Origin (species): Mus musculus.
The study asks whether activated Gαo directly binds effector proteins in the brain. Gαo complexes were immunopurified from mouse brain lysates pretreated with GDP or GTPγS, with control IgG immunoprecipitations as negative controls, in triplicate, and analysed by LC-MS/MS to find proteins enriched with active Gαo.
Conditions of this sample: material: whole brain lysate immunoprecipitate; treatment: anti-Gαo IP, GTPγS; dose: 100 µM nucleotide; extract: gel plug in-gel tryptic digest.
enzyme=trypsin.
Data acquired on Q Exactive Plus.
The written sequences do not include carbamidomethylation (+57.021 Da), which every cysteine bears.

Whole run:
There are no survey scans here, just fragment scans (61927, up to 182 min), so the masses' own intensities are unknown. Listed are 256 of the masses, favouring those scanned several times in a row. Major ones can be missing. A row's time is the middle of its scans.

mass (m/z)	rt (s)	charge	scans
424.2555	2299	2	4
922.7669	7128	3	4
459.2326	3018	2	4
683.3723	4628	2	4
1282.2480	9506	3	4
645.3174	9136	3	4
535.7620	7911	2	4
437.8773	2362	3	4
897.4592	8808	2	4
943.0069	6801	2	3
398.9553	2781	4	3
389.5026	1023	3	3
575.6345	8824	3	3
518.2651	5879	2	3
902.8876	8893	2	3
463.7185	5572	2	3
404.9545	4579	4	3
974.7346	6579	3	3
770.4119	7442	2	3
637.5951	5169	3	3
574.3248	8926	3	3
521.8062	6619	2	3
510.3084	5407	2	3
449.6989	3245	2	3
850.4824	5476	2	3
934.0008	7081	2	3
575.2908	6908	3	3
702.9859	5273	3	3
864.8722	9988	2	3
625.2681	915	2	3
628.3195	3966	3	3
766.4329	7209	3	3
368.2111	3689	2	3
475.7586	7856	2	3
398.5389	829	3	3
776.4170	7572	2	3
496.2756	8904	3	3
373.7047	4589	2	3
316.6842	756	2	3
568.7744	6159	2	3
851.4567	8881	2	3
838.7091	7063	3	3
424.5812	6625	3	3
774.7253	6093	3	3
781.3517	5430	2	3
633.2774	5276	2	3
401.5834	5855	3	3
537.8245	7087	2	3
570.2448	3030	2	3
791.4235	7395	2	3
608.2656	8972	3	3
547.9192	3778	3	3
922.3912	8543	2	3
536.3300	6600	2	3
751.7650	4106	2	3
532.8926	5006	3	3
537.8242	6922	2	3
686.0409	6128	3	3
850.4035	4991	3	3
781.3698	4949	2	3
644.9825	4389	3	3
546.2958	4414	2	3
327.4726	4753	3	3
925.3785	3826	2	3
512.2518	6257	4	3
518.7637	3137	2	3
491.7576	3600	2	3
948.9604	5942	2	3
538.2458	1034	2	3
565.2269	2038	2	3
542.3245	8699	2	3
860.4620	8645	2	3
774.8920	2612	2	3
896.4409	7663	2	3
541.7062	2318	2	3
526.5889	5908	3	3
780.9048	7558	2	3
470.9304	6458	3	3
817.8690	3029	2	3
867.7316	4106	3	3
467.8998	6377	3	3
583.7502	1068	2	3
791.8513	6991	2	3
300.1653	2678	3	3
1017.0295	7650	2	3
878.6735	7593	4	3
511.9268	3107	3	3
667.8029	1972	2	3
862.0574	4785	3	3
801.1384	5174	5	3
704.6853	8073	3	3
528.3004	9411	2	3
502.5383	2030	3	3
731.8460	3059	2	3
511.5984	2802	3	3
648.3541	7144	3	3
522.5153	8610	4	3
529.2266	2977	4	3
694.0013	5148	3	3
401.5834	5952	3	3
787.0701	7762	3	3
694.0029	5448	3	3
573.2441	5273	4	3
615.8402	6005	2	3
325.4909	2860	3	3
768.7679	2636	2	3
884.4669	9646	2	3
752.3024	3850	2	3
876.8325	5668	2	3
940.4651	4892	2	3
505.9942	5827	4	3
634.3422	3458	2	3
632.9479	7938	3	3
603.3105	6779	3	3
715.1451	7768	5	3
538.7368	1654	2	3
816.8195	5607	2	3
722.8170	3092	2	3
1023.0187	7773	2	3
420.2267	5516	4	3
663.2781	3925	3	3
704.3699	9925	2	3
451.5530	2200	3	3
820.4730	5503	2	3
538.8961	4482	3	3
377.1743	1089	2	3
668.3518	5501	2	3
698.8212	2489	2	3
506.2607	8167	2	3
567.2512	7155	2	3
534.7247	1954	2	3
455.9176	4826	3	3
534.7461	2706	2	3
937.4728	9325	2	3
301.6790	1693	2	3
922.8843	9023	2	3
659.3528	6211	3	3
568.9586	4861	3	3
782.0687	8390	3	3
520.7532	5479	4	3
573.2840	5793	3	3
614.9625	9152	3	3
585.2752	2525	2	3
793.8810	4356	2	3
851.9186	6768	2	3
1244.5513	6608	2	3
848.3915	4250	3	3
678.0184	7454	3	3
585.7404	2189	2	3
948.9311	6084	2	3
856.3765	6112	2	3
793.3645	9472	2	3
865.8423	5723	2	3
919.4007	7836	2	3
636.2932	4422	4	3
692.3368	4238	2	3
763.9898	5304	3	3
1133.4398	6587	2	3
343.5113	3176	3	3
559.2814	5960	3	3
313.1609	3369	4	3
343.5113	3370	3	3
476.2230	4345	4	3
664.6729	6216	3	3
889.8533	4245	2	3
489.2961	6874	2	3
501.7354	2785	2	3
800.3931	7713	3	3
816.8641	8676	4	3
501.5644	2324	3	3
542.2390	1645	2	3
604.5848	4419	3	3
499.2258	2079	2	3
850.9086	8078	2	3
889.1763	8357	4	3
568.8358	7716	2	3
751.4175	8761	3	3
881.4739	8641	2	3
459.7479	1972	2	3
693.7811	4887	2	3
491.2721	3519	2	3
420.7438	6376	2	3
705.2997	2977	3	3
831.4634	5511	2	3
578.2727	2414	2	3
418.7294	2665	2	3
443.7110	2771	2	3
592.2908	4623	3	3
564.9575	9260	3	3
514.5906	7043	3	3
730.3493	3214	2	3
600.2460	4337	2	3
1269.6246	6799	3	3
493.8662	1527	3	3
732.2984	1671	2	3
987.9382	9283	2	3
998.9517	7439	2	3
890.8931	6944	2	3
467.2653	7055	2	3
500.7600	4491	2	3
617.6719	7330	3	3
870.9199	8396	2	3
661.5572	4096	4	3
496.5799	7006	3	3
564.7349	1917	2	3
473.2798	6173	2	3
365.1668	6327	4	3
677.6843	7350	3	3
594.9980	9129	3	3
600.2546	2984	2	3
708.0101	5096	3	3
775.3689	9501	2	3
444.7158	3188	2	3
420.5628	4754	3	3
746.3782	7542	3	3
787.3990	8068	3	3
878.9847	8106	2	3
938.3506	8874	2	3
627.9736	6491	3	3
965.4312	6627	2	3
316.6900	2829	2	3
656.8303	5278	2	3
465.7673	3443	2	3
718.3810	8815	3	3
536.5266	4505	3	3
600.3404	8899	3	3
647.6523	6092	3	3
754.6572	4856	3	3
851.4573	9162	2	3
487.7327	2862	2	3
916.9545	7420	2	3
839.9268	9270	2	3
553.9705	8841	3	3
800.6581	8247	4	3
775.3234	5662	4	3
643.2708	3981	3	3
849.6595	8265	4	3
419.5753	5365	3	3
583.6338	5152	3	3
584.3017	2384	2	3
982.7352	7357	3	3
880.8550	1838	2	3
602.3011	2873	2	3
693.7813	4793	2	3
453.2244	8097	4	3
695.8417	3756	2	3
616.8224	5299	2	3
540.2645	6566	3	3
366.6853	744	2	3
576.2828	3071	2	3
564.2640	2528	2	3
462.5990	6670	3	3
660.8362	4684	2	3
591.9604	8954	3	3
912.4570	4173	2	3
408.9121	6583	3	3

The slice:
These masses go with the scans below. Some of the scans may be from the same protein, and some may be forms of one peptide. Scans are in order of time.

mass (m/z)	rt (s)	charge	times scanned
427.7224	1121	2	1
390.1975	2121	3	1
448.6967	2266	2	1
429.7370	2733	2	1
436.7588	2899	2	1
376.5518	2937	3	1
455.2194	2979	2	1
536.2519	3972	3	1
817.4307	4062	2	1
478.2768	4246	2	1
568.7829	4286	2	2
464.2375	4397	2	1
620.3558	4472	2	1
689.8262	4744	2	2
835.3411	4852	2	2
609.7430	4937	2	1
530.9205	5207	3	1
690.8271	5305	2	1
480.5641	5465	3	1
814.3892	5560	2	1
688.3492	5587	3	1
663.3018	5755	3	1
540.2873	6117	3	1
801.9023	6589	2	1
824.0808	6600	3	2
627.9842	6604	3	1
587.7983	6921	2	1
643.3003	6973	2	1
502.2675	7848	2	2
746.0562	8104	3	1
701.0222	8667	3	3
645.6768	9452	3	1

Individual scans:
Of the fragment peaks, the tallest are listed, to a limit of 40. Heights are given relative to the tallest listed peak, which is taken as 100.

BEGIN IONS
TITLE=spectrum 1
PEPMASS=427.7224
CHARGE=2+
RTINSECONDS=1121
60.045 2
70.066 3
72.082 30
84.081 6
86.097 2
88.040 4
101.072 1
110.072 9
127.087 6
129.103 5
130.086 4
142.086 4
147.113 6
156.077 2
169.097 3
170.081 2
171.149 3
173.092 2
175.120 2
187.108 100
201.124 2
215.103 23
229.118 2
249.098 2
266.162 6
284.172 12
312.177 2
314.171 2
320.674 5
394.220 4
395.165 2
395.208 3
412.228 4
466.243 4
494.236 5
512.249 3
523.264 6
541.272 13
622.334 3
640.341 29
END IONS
Marked peaks:
72.08 imm. V
84.08 imm. K-NH3
88.04 a1
101.07 imm. Q
110.07 imm. H
129.10 y1-H2O
130.09 y1-NH3
147.11 y1
187.11 a2
201.12 VE-CO internal
215.10 b2
229.12 VE internal
266.16 y2-H2O
284.17 y2
314.17 b3
320.67 y5(2+)
394.22 y3-H2O
395.17 EQH internal
395.21 y3-NH3
412.23 y3
494.24 VEQH internal
523.26 y4-H2O
541.27 y4
622.33 y5-H2O
640.34 y5
Best candidate: DVVEQHK, 0.99

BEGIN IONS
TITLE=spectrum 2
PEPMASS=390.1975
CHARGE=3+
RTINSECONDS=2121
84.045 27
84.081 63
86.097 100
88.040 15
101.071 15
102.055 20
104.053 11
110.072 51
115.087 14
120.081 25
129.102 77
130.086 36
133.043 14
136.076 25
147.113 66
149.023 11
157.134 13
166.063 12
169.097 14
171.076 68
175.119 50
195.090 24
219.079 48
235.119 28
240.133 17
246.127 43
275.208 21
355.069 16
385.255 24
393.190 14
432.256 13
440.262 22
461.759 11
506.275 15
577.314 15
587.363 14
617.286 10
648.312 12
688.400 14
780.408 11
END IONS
Marked peaks:
84.08 imm. K-NH3
86.10 imm. L/I
88.04 a1
104.05 imm. M
110.07 imm. H
129.10 y1-H2O
130.09 y1-NH3
147.11 y1
219.08 a2
275.21 y2
461.76 y8(2+)
648.31 PHNALD internal
688.40 y6
Best candidate: DMPHNALDKK, 0.90

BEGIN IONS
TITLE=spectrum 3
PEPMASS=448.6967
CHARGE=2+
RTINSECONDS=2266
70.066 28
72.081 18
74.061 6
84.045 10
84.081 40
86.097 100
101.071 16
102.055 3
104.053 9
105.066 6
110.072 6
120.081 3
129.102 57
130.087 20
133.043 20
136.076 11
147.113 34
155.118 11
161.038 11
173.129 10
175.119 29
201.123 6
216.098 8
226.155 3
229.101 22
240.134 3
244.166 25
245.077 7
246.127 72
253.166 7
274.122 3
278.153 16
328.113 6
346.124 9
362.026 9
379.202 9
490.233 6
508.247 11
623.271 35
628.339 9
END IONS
Marked peaks:
74.06 imm. T
84.05 imm. E-H2O
84.08 imm. K-NH3
86.10 imm. L/I
102.06 imm. E
104.05 imm. M
129.10 y1-H2O
130.09 y1-NH3
133.04 a1
147.11 y1
245.08 DE internal
246.13 a2
274.12 b2
278.15 y2
328.11 DET-H2O internal
346.12 DET internal
379.20 y3
490.23 y4-H2O
508.25 y4
623.27 y5
Best candidate: CIDETMK, 0.99

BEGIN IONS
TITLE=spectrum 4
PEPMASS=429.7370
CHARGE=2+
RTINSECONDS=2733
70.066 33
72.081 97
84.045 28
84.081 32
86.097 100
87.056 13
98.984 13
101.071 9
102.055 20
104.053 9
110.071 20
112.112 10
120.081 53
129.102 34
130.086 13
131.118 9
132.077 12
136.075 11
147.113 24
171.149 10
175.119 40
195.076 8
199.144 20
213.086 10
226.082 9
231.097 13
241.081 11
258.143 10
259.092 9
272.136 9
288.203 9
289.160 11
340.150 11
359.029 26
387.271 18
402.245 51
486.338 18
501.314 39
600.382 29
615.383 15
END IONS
Marked peaks:
72.08 imm. V
84.05 imm. E-H2O
86.10 imm. L/I
87.06 imm. N
102.06 a1
171.15 VV-CO internal
175.12 y1
199.14 VV internal
231.10 a2
241.08 b2-H2O
259.09 b2
272.14 y2-NH3
289.16 y2
340.15 b3-H2O
402.25 y3
501.31 y4
600.38 y5
Best candidate: EEVVLNR, 0.99

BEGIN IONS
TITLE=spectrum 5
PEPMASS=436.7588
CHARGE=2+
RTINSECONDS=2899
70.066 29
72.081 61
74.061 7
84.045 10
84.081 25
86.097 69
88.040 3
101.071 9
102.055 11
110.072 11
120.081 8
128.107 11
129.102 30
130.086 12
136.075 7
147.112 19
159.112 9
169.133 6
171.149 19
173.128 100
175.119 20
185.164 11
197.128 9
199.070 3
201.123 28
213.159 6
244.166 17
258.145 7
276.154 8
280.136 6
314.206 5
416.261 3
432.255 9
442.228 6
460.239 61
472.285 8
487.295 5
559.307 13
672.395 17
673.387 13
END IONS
Marked peaks:
70.07 imm. P
72.08 imm. V
74.06 a1
84.05 imm. E-H2O
84.08 imm. K-NH3
86.10 imm. L/I
102.06 imm. E
129.10 y1-H2O
130.09 y1-NH3
147.11 y1
169.13 VP-CO internal
173.13 a2
185.16 VI-CO internal
197.13 VP internal
201.12 b2
213.16 VI internal
258.15 y2-H2O
276.15 y2
314.21 b3
442.23 y4-H2O
460.24 y4
559.31 y5
672.40 y6
Best candidate: TVIVPSEK, 0.99

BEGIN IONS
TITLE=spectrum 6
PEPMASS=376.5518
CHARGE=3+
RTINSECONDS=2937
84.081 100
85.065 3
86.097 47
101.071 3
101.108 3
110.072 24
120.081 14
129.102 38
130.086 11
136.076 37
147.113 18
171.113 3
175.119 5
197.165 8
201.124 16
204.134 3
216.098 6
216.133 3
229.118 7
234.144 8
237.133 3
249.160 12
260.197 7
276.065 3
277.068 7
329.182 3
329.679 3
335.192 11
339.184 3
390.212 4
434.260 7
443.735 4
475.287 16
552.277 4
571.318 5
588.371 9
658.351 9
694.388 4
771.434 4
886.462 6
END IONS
Marked peaks:
84.08 imm. K-NH3
86.10 imm. L/I
101.11 a1
110.07 imm. H
129.10 y1-H2O
130.09 y1-NH3
147.11 y1
216.13 y2-H2O
234.14 y2
329.68 y6(2+)
335.19 y3
339.18 b6-NH3(2+)
434.26 y4
443.74 y8(2+)
571.32 y5
658.35 y6
694.39 b6
771.43 y7
886.46 y8
Best candidate: KIDLSHVTSK, 0.99

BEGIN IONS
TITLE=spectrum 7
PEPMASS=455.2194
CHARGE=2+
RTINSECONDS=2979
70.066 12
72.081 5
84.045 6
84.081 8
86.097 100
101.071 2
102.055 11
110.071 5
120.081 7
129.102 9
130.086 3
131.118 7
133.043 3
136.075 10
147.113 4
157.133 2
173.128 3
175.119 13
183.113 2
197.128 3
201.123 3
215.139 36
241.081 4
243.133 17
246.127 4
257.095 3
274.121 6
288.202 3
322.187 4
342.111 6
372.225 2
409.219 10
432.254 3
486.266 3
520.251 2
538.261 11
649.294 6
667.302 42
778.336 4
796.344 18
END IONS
Marked peaks:
84.05 imm. E-H2O
86.10 imm. L/I
102.06 imm. E
120.08 imm. F
175.12 y1
215.14 a2
243.13 b2
322.19 y2
409.22 y3
520.25 y4-H2O
538.26 y4
649.29 y5-H2O
667.30 y5
778.34 y6-H2O
796.34 y6
Best candidate: LEEESFR, 0.99

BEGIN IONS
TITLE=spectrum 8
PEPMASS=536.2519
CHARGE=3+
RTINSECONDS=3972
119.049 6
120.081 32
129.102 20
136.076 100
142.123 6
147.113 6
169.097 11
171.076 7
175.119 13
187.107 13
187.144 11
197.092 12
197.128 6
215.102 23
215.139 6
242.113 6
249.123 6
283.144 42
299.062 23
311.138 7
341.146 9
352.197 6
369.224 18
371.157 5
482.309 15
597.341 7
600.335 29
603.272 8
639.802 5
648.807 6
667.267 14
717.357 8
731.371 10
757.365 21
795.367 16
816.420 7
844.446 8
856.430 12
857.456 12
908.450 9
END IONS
Marked peaks:
120.08 imm. F
136.08 imm. Y
175.12 y1
283.14 a2
311.14 b2
603.27 y5-CH4SO
639.80 y11-H2O(2+)
648.81 y11(2+)
667.27 y5
731.37 y6-CH4SO
795.37 y6
844.45 y7-CH4SO
908.45 y7
Best candidate: YFETSALKEDM[Oxidation]TR, 0.90

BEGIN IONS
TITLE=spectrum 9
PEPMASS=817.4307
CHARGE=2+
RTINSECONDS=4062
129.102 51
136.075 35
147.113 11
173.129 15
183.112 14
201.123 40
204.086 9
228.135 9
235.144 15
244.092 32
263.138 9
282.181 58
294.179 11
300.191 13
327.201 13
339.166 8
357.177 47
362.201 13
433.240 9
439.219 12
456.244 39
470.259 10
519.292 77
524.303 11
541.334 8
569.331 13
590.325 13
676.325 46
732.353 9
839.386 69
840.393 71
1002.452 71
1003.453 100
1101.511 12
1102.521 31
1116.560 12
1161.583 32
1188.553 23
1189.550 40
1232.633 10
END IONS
Marked peaks:
129.10 y1-H2O
147.11 y1
294.18 y2
456.24 b5-NH3
519.29 y5
590.33 y6
732.35 b8
1161.58 y12
1232.63 y13
Best candidate: KTTAASGDLAQAPGAFK, 0.90

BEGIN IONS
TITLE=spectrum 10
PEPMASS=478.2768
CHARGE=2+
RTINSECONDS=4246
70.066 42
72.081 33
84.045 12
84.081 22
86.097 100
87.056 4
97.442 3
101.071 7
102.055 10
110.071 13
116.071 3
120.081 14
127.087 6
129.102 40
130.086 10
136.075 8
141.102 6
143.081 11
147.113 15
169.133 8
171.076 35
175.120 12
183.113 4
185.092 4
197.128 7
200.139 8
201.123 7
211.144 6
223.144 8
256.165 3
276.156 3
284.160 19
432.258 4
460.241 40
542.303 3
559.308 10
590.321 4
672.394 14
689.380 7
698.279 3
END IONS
Marked peaks:
70.07 imm. P
72.08 imm. V
84.05 imm. E-H2O
84.08 imm. K-NH3
86.10 imm. L/I
102.06 imm. E
129.10 y1-H2O
130.09 y1-NH3
143.08 a2
147.11 y1
169.13 VP-CO internal
171.08 b2
185.09 PS internal
197.13 VP internal
256.17 a3
276.16 y2
284.16 b3
460.24 y4
559.31 y5
672.39 y6
Best candidate: [Delta:H(2)C(2)]-SGILVPSEK, 0.80 / none of these, 0.20

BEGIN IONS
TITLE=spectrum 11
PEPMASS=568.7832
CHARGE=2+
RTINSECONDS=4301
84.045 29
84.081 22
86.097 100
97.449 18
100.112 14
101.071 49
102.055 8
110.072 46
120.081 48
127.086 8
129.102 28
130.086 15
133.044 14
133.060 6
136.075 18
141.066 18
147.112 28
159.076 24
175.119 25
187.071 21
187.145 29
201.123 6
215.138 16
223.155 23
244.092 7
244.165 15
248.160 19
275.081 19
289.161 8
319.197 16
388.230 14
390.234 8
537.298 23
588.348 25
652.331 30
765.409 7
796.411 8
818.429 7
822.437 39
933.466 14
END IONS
Marked peaks:
84.05 imm. Q-NH3
84.08 imm. K-NH3
86.10 imm. L/I
101.07 imm. Q
120.08 imm. F
129.10 y1-H2O
130.09 y1-NH3
147.11 y1
159.08 a2
187.07 b2
244.09 DQ internal
248.16 y2
319.20 y3
390.23 y4
537.30 y5
652.33 y6
765.41 y7
822.44 y8
933.47 y9-NH3
Best candidate: ADQGLDFAATK, 0.99

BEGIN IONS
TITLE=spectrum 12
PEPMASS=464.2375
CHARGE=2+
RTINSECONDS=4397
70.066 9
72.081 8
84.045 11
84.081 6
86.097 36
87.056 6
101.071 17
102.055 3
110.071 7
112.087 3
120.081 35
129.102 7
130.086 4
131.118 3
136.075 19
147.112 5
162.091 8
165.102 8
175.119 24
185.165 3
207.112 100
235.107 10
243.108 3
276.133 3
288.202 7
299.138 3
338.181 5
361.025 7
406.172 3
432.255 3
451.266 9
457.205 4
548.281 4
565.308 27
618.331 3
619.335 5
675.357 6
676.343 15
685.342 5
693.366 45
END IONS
Marked peaks:
84.05 imm. Q-NH3
86.10 imm. L/I
87.06 imm. N
101.07 imm. Q
112.09 imm. R-NH3
120.08 imm. F
136.08 imm. Y
175.12 y1
207.11 a2
235.11 b2
243.11 QN internal
276.13 FQ internal
288.20 y2
406.17 QNY internal
451.27 y3
548.28 y4-NH3
565.31 y4
676.34 y5-NH3
693.37 y5
Best candidate: SFQNYIR, 0.99

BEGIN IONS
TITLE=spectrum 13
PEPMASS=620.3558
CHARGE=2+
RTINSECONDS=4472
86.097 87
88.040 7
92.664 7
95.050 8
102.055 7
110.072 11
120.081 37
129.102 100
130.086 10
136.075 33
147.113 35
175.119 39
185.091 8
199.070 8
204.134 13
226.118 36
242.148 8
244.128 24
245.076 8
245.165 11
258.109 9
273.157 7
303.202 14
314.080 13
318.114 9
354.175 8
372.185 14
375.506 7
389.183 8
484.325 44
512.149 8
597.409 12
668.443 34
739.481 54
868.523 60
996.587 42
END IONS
Marked peaks:
86.10 imm. L/I
88.04 a1
102.06 imm. E
175.12 y1
226.12 b2-H2O
244.13 b2
258.11 QE internal
354.18 b3-H2O
372.19 b3
484.33 y4
597.41 y5
668.44 y6
739.48 y7
868.52 y8
996.59 y9
Best candidate: DKQEAAIPLVR, 0.99

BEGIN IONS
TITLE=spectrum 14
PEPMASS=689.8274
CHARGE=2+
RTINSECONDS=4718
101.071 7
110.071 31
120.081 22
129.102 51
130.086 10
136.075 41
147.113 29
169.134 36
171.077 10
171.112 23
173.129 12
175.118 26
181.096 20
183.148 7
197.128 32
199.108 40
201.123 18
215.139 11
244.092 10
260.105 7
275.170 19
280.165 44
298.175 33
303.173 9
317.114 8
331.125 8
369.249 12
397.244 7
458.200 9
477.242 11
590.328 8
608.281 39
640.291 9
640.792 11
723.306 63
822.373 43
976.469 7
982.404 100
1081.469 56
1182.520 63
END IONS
Marked peaks:
169.13 a2
171.11 PT-CO internal
173.13 TV-CO internal
175.12 y1
181.10 PT-H2O internal
197.13 b2
199.11 PT internal
201.12 TV internal
260.11 VC internal
280.17 b3-H2O
298.18 b3
369.25 a4
397.24 b4
477.24 y4
608.28 y5
640.29 y11(2+)
640.79 y11(2+)+i
723.31 y6
822.37 y7
982.40 y8
1081.47 y9
1182.52 y10
Best candidate: VPTVCVDMSTNR, 0.99

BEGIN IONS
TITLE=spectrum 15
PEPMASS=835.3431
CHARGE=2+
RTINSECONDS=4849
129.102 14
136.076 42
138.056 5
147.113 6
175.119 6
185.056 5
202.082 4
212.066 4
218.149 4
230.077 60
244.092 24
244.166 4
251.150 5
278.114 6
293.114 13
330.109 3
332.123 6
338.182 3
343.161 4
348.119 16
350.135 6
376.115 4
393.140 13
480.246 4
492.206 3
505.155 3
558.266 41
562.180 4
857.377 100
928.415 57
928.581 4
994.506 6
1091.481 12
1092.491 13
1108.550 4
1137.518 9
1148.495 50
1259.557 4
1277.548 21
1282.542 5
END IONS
Marked peaks:
136.08 imm. Y
175.12 y1
202.08 a2
212.07 b2-H2O
230.08 b2
278.11 NY internal
293.11 YE internal
332.12 YEG-H2O internal
338.18 y2
350.14 YEG internal
376.12 b3-NH3
393.14 b3
505.16 b4-NH3
558.27 y4
562.18 b5-NH3
857.38 y7
928.42 y8
1091.48 y9
1092.49 y9+i
1148.50 y10
1277.55 y11
Best candidate: DNYEGYAPSDGYYR, 0.99

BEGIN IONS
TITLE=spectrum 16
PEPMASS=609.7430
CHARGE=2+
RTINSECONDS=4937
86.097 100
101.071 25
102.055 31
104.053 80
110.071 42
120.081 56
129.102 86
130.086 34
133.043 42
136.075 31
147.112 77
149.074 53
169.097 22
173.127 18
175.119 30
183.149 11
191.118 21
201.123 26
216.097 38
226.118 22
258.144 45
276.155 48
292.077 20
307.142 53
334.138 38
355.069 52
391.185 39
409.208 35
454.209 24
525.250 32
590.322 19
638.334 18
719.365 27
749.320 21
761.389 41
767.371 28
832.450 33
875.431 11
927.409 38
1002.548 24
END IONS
Marked peaks:
86.10 imm. L/I
102.06 imm. E
104.05 imm. M
120.08 imm. F
129.10 y1-H2O
130.09 y1-NH3
133.04 imm. C(cam)
147.11 y1
292.08 b2
307.14 y2
454.21 y3
525.25 y4
638.33 y5
767.37 y6
927.41 y7
Best candidate: MCCELAFCK, 0.99

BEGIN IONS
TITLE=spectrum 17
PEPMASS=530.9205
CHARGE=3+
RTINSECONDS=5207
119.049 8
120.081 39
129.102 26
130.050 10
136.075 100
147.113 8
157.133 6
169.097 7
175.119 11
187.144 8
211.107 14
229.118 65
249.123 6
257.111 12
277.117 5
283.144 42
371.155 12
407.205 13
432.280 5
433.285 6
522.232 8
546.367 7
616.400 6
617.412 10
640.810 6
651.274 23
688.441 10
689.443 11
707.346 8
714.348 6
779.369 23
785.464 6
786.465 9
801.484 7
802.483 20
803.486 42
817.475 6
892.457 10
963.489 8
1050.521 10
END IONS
Against scan 8, this peptide measures about 15.99 Da lighter. Shared peaks include that scan's y1. Shifted by that mass, divided by the ion's charge: scan 8's y5 to 651.27, y6 to 779.37, y7 to 892.46, y11(2+) to 640.81.
Marked peaks:
120.08 imm. F
136.08 imm. Y
175.12 y1
249.12 FE-CO internal
277.12 FE internal
283.14 a2
407.21 y3
522.23 y4
640.81 y11(2+)
651.27 y5
714.35 y12(2+)
779.37 y6
892.46 y7
963.49 y8
1050.52 y9
Best candidate: YFETSALKEDMTR, 0.99

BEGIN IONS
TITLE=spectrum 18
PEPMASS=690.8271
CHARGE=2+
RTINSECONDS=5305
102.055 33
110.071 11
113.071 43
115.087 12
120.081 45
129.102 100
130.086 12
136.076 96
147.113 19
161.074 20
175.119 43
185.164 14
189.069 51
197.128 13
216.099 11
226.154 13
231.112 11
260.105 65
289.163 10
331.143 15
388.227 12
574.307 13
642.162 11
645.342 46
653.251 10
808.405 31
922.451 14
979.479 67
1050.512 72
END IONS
Marked peaks:
136.08 imm. Y
161.07 a2
175.12 y1
189.07 b2
260.11 b3
289.16 y2
331.14 b4
388.23 y3
574.31 y4
645.34 y5
808.41 y6
922.45 y7
979.48 y8
1050.51 y9
Best candidate: GMAAAGNYAWVNR, 0.99

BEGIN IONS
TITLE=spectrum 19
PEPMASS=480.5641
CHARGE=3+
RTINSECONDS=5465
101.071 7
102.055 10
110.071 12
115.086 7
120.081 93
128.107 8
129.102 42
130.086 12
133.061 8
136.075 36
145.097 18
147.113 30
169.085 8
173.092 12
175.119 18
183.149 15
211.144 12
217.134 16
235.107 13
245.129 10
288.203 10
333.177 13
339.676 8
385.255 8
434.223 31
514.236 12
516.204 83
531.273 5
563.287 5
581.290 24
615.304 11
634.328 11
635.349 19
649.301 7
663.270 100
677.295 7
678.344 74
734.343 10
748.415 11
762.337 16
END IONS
Marked peaks:
102.06 imm. E
120.08 imm. F
129.10 y1-H2O
130.09 y1-NH3
147.11 y1
217.13 PF-CO internal
245.13 PF internal
333.18 y3
339.68 y6(2+)
434.22 y4
516.20 b4
581.29 y5
663.27 b5
678.34 y6
734.34 a6
762.34 b6
Best candidate: DREDFVPFTGEK, 0.99

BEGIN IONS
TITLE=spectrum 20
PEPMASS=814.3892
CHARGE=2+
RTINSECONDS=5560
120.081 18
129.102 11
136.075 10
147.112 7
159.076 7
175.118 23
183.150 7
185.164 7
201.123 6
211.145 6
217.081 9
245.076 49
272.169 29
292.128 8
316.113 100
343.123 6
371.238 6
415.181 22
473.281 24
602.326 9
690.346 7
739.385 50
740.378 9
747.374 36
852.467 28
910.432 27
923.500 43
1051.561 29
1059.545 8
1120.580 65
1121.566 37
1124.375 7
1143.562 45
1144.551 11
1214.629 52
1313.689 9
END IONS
Marked peaks:
120.08 imm. F
136.08 imm. Y
159.08 b2
175.12 y1
343.12 b4-H2O
690.35 y7
747.37 y8
910.43 y9
1120.58 y11
Best candidate: GTSDFPLYGGGSSVQR, 0.90

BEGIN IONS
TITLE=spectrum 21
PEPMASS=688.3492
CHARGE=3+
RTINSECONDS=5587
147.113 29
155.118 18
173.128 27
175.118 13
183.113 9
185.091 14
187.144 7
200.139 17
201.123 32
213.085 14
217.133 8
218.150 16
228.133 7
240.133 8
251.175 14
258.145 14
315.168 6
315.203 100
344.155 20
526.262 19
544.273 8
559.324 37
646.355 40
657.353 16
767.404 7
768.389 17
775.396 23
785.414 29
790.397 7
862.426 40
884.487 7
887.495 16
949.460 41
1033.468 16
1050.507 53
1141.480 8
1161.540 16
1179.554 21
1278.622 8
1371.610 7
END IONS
Marked peaks:
147.11 y1
173.13 a2
183.11 b2-H2O
185.09 SP internal
200.14 y2-H2O
201.12 b2
218.15 y2
228.13 QV internal
240.13 b3-H2O
258.15 b3
315.17 b4
315.20 y3
344.16 TGGQ internal
526.26 b6-H2O
544.27 b6
559.32 y5
646.36 y6
657.35 b7
767.40 b8-H2O
768.39 b8-NH3
775.40 y7
785.41 b8
862.43 y8
884.49 b9
949.46 y9
1050.51 y10
1161.54 y11-H2O
1179.55 y11
1278.62 y12
Best candidate: VTGGQTIQVETSSESPFPAK, 0.99

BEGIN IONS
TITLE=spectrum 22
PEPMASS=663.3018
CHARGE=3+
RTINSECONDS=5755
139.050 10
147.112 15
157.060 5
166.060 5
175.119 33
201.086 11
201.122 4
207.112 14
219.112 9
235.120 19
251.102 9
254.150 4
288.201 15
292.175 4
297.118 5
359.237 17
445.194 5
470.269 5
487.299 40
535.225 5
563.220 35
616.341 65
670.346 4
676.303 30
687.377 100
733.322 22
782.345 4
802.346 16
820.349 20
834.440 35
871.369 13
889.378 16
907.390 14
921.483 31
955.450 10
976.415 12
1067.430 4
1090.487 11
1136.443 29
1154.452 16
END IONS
Marked peaks:
175.12 y1
201.09 AE internal
219.11 FA internal
288.20 y2
297.12 b3
359.24 y3
445.19 b9-H2O(2+)
470.27 y4-NH3
487.30 y4
535.23 a5
563.22 b5
616.34 y5
670.35 y6-NH3
676.30 b6
687.38 y6
733.32 b7
802.35 b8-H2O
820.35 b8
834.44 y7
889.38 b9-H2O
907.39 b9
921.48 y8
1067.43 b10
1136.44 b11-H2O
1154.45 b11
Best candidate: [Gln->pyro-Glu]-QGQEHIGSSCSFAEQALR, 0.99

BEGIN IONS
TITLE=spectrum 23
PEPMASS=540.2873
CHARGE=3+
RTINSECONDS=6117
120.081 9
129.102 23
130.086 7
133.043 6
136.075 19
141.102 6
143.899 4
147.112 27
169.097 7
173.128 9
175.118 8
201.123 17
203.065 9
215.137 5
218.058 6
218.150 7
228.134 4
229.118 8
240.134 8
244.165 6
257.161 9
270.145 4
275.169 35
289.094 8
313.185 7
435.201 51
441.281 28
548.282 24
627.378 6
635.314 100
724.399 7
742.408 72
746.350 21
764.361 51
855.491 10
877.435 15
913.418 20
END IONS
Marked peaks:
120.08 b2-H2O(2+)
129.10 y1-H2O
130.09 y1-NH3
133.04 imm. C(cam)
147.11 y1
201.12 y2-NH3
203.07 SD internal
218.06 CG internal
218.15 y2
229.12 DL internal
240.13 b2-NH3
257.16 b2
275.17 y3
289.09 CGA internal
313.19 QAL internal
435.20 y4
441.28 b4
548.28 y5
627.38 b6
635.31 y6
724.40 b7-H2O
742.41 b7
746.35 y7-H2O
764.36 y7
855.49 b8
877.44 y8
Best candidate: KQALVSDLESICGAK, 0.99

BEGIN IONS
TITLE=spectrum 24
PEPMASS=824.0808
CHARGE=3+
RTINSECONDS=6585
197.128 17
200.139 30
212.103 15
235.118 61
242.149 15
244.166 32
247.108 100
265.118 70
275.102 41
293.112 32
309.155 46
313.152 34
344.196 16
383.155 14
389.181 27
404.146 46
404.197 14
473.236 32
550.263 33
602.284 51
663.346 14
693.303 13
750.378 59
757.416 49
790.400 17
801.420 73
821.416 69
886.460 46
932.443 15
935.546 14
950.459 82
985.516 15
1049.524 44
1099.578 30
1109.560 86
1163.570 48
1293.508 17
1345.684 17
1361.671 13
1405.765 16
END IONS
Marked peaks:
200.14 b2
309.16 PPN internal
313.15 NPT internal
344.20 PVF internal
404.20 y3-H2O
473.24 PVFE internal
550.26 y4
602.28 PVFEE internal
663.35 y5
750.38 y6
757.42 y7-CH4SO
821.42 y7
886.46 y8-CH4SO
932.44 y8-H2O
950.46 y8
1049.52 y9
1099.58 y10-CH4SO
1109.56 b10
1163.57 y10
1361.67 y12
Best candidate: AKPVFEEPPNPTNVEASLQQM[Oxidation]K, 0.90

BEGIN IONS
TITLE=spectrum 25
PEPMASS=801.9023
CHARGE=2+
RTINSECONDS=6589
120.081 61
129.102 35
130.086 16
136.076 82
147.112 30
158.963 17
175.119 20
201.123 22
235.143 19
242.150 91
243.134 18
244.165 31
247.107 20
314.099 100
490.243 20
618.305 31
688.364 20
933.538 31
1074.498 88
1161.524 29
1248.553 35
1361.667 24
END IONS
Marked peaks:
120.08 imm. F
175.12 y1
201.12 IS internal
242.15 b2
490.24 y4
618.31 y5
1074.50 y9
1161.52 y10
1248.55 y11
1361.67 y12
Best candidate: LQISSPPFDQPMSR, 0.99

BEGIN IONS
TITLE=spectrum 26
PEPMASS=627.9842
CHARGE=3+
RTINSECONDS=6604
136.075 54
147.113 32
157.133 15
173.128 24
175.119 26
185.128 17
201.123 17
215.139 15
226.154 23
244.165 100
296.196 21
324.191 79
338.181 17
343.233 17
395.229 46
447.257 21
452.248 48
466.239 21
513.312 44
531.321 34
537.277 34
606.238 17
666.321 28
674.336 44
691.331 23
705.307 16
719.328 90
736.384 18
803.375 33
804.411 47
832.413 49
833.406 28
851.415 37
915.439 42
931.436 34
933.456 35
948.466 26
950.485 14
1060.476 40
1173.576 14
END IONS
Marked peaks:
136.08 imm. Y
157.13 IA-CO internal
175.12 y1
185.13 IA internal
215.14 TL internal
296.20 a3
324.19 b3
338.18 y2
395.23 b4
452.25 b5
466.24 y3
537.28 y4
666.32 y11(2+)
674.34 y5
803.38 y6
931.44 y7
1060.48 y8
1173.58 y9
Best candidate: [Gln->pyro-Glu]-QVIAGVGTLEQEHAQYR, 0.99

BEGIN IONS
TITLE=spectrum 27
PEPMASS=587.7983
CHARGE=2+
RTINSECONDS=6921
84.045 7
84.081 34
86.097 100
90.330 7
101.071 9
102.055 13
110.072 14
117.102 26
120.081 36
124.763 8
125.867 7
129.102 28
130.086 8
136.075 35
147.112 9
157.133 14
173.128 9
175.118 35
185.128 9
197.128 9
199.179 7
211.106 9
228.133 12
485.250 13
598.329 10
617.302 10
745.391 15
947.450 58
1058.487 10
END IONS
Marked peaks:
84.05 imm. Q-NH3
86.10 imm. L/I
101.07 imm. Q
120.08 imm. F
136.08 imm. Y
175.12 y1
211.11 b2-NH3
228.13 b2
485.25 y3
598.33 y4
745.39 y5
947.45 y7
1058.49 y8-NH3
Best candidate: VQSDFIYFR, 0.99

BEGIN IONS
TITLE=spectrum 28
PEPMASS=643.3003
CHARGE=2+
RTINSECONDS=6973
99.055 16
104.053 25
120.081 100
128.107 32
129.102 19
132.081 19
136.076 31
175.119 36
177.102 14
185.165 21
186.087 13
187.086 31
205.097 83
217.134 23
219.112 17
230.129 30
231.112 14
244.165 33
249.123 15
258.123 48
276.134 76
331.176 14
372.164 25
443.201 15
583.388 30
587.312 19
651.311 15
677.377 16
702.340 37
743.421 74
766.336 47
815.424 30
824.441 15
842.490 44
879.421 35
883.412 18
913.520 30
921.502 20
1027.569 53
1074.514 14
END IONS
Marked peaks:
104.05 imm. M
120.08 imm. F
175.12 y1
177.10 a2
187.09 b2-H2O
205.10 b2
258.12 b3-H2O
276.13 b3
587.31 y5-CH4SO
651.31 y5
702.34 y6-CH4SO
766.34 y6
815.42 y7-CH4SO
879.42 y7
Best candidate: FGAMLDM[Oxidation]LTDR, 0.99
Another precursor seems to contribute: AWNAVCPLVVR (2+), giving b3 372.16, b4 443.20, y5 583.39, y6 743.42, y7 842.49, y9 1027.57

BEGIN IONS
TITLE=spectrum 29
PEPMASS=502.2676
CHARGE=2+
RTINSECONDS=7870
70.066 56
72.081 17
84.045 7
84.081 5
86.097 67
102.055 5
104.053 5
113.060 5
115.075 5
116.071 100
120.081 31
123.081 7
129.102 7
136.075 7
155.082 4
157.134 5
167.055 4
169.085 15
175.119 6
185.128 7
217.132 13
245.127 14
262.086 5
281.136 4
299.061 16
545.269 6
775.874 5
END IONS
Marked peaks: none made
Best candidate: no reliable match

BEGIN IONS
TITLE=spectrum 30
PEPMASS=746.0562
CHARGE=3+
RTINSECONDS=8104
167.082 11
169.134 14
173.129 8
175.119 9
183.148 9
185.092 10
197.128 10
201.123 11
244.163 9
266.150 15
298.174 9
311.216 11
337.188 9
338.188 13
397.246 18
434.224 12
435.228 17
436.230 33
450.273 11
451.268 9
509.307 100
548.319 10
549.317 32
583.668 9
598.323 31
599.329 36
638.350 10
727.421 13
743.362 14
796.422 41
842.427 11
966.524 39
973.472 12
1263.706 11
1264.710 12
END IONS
Marked peaks:
167.08 PS-H2O internal
173.13 SI-CO internal
185.09 PS internal
201.12 SI internal
244.16 y2
266.15 PPA internal
298.17 y3-NH3
397.25 PSIV internal
509.31 y5
638.35 y6
743.36 b7
796.42 y8
842.43 b8
966.52 y10
973.47 b9
1263.71 y13
1264.71 y13+i
Best candidate: QSTEPSIVMPSIGLSAEPPAPK, 0.90

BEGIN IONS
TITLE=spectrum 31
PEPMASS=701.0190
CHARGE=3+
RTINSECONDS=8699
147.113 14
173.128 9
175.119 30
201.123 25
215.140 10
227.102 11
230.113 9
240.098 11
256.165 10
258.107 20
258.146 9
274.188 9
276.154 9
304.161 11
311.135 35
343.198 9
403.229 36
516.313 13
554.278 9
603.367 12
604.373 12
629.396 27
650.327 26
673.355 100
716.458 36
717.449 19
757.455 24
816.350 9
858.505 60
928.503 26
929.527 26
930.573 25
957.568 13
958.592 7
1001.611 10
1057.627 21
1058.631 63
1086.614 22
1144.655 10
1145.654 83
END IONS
Marked peaks:
175.12 y1
230.11 a2
240.10 b2-H2O
258.11 b2
304.16 y2
311.14 b3-H2O
343.20 TQL internal
403.23 y3
516.31 y4
629.40 y5
757.46 y6
858.51 y7
957.57 y8
1086.61 y9
Best candidate: EQAADTEAAQEVTQLLVER, 0.99

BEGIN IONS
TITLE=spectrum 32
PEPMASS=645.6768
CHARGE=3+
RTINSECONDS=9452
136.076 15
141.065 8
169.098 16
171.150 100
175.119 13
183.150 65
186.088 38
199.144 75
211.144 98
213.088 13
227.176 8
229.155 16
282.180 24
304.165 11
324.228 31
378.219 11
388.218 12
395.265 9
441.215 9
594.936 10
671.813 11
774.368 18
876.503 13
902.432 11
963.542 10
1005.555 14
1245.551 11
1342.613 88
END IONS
Marked peaks:
169.10 AP internal
171.15 a2
175.12 y1
183.15 PI-CO internal
199.14 b2
211.14 PI internal
213.09 PD internal
227.18 IL internal
282.18 API internal
304.17 y2
324.23 PIL internal
395.27 APIL internal
441.22 y3
671.81 y10(2+)
774.37 y5
902.43 y6
1245.55 y9
1342.61 y10
Best candidate: VVAPILPDVEQFWHER, 0.99

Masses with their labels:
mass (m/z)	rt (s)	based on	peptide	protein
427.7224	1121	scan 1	DVVEQHK	Trim3 (or a close relative)
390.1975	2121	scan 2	DMPHNALDKK	Ptk2b
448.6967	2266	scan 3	CIDETMK	Rasa3
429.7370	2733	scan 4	EEVVLNR	Ptk2b
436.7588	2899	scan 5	TVIVPSEK	Arhgap21
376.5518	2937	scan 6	KIDLSHVTSK	Map2
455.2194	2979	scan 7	LEEESFR	Rasa3
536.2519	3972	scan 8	YFETSALKEDM[Oxidation]TR	Map2
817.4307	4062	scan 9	KTTAASGDLAQAPGAFK	Map2
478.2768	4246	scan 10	[Delta:H(2)C(2)]-SGILVPSEK (uncertain)	Map2, if the peptide is right
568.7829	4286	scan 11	ADQGLDFAATK	Map2
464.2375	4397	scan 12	SFQNYIR	Rasa3
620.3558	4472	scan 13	DKQEAAIPLVR	Rasa3
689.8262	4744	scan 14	VPTVCVDMSTNR	Araf
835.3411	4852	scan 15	DNYEGYAPSDGYYR	Sv2b
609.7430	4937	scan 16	MCCELAFCK	Rasal2
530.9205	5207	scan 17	YFETSALKEDMTR	Map2
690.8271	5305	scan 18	GMAAAGNYAWVNR	Rtcb
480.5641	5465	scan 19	DREDFVPFTGEK	Tmod2
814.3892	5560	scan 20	GTSDFPLYGGGSSVQR	Als2
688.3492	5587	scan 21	VTGGQTIQVETSSESPFPAK	Map2
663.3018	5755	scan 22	[Gln->pyro-Glu]-QGQEHIGSSCSFAEQALR	Trim3
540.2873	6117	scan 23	KQALVSDLESICGAK	Trim3
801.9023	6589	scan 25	LQISSPPFDQPMSR	Cdk17
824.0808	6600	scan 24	AKPVFEEPPNPTNVEASLQQM[Oxidation]K	Tmod2
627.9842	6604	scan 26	[Gln->pyro-Glu]-QVIAGVGTLEQEHAQYR	Rasa3
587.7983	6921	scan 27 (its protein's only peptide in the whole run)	VQSDFIYFR	Dennd11 (rests on one peptide)
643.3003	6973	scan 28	FGAMLDM[Oxidation]LTDR	Cdipt
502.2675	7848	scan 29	unknown	-
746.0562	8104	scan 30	QSTEPSIVMPSIGLSAEPPAPK	Map2
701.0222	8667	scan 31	EQAADTEAAQEVTQLLVER	Ap3d1
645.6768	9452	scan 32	VVAPILPDVEQFWHER	Gpr151

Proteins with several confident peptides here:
- Scans 1, 22 and 23: 3 peptides of Tripartite motif-containing protein 3 (Trim3, Q9R1R2). These scans cover residues 153-159, 216-230 and 243-260 of its 744 residues. 1 of the peptides could also come from a close relative.
- Scans 2 and 4: 2 peptides of Protein-tyrosine kinase 2-beta (Ptk2b, Q9QVP9). These scans cover residues 189-198 and 423-429 of its 1009 residues.
- Scans 3, 7, 12, 13 and 26: 5 peptides of Ras GTPase-activating protein 3 (Rasa3, Q60790). These scans cover residues 330-340, 379-385, 635-641, 782-798 and 818-824 of its 834 residues.
- Scans 6, 8, 9, 11, 17, 21 and 30: 6 peptides of Microtubule-associated protein 2 (Map2, P20357). These scans cover residues 237-258, 570-582, 776-795, 1036-1046, 1510-1526 and 1699-1708 of its 1828 residues. Scan 10 may belong here too.
- Scans 19 and 24: 2 peptides of Tropomodulin-2 (Tmod2, Q9JKK7). These scans cover residues 82-93 and 172-193 of its 351 residues.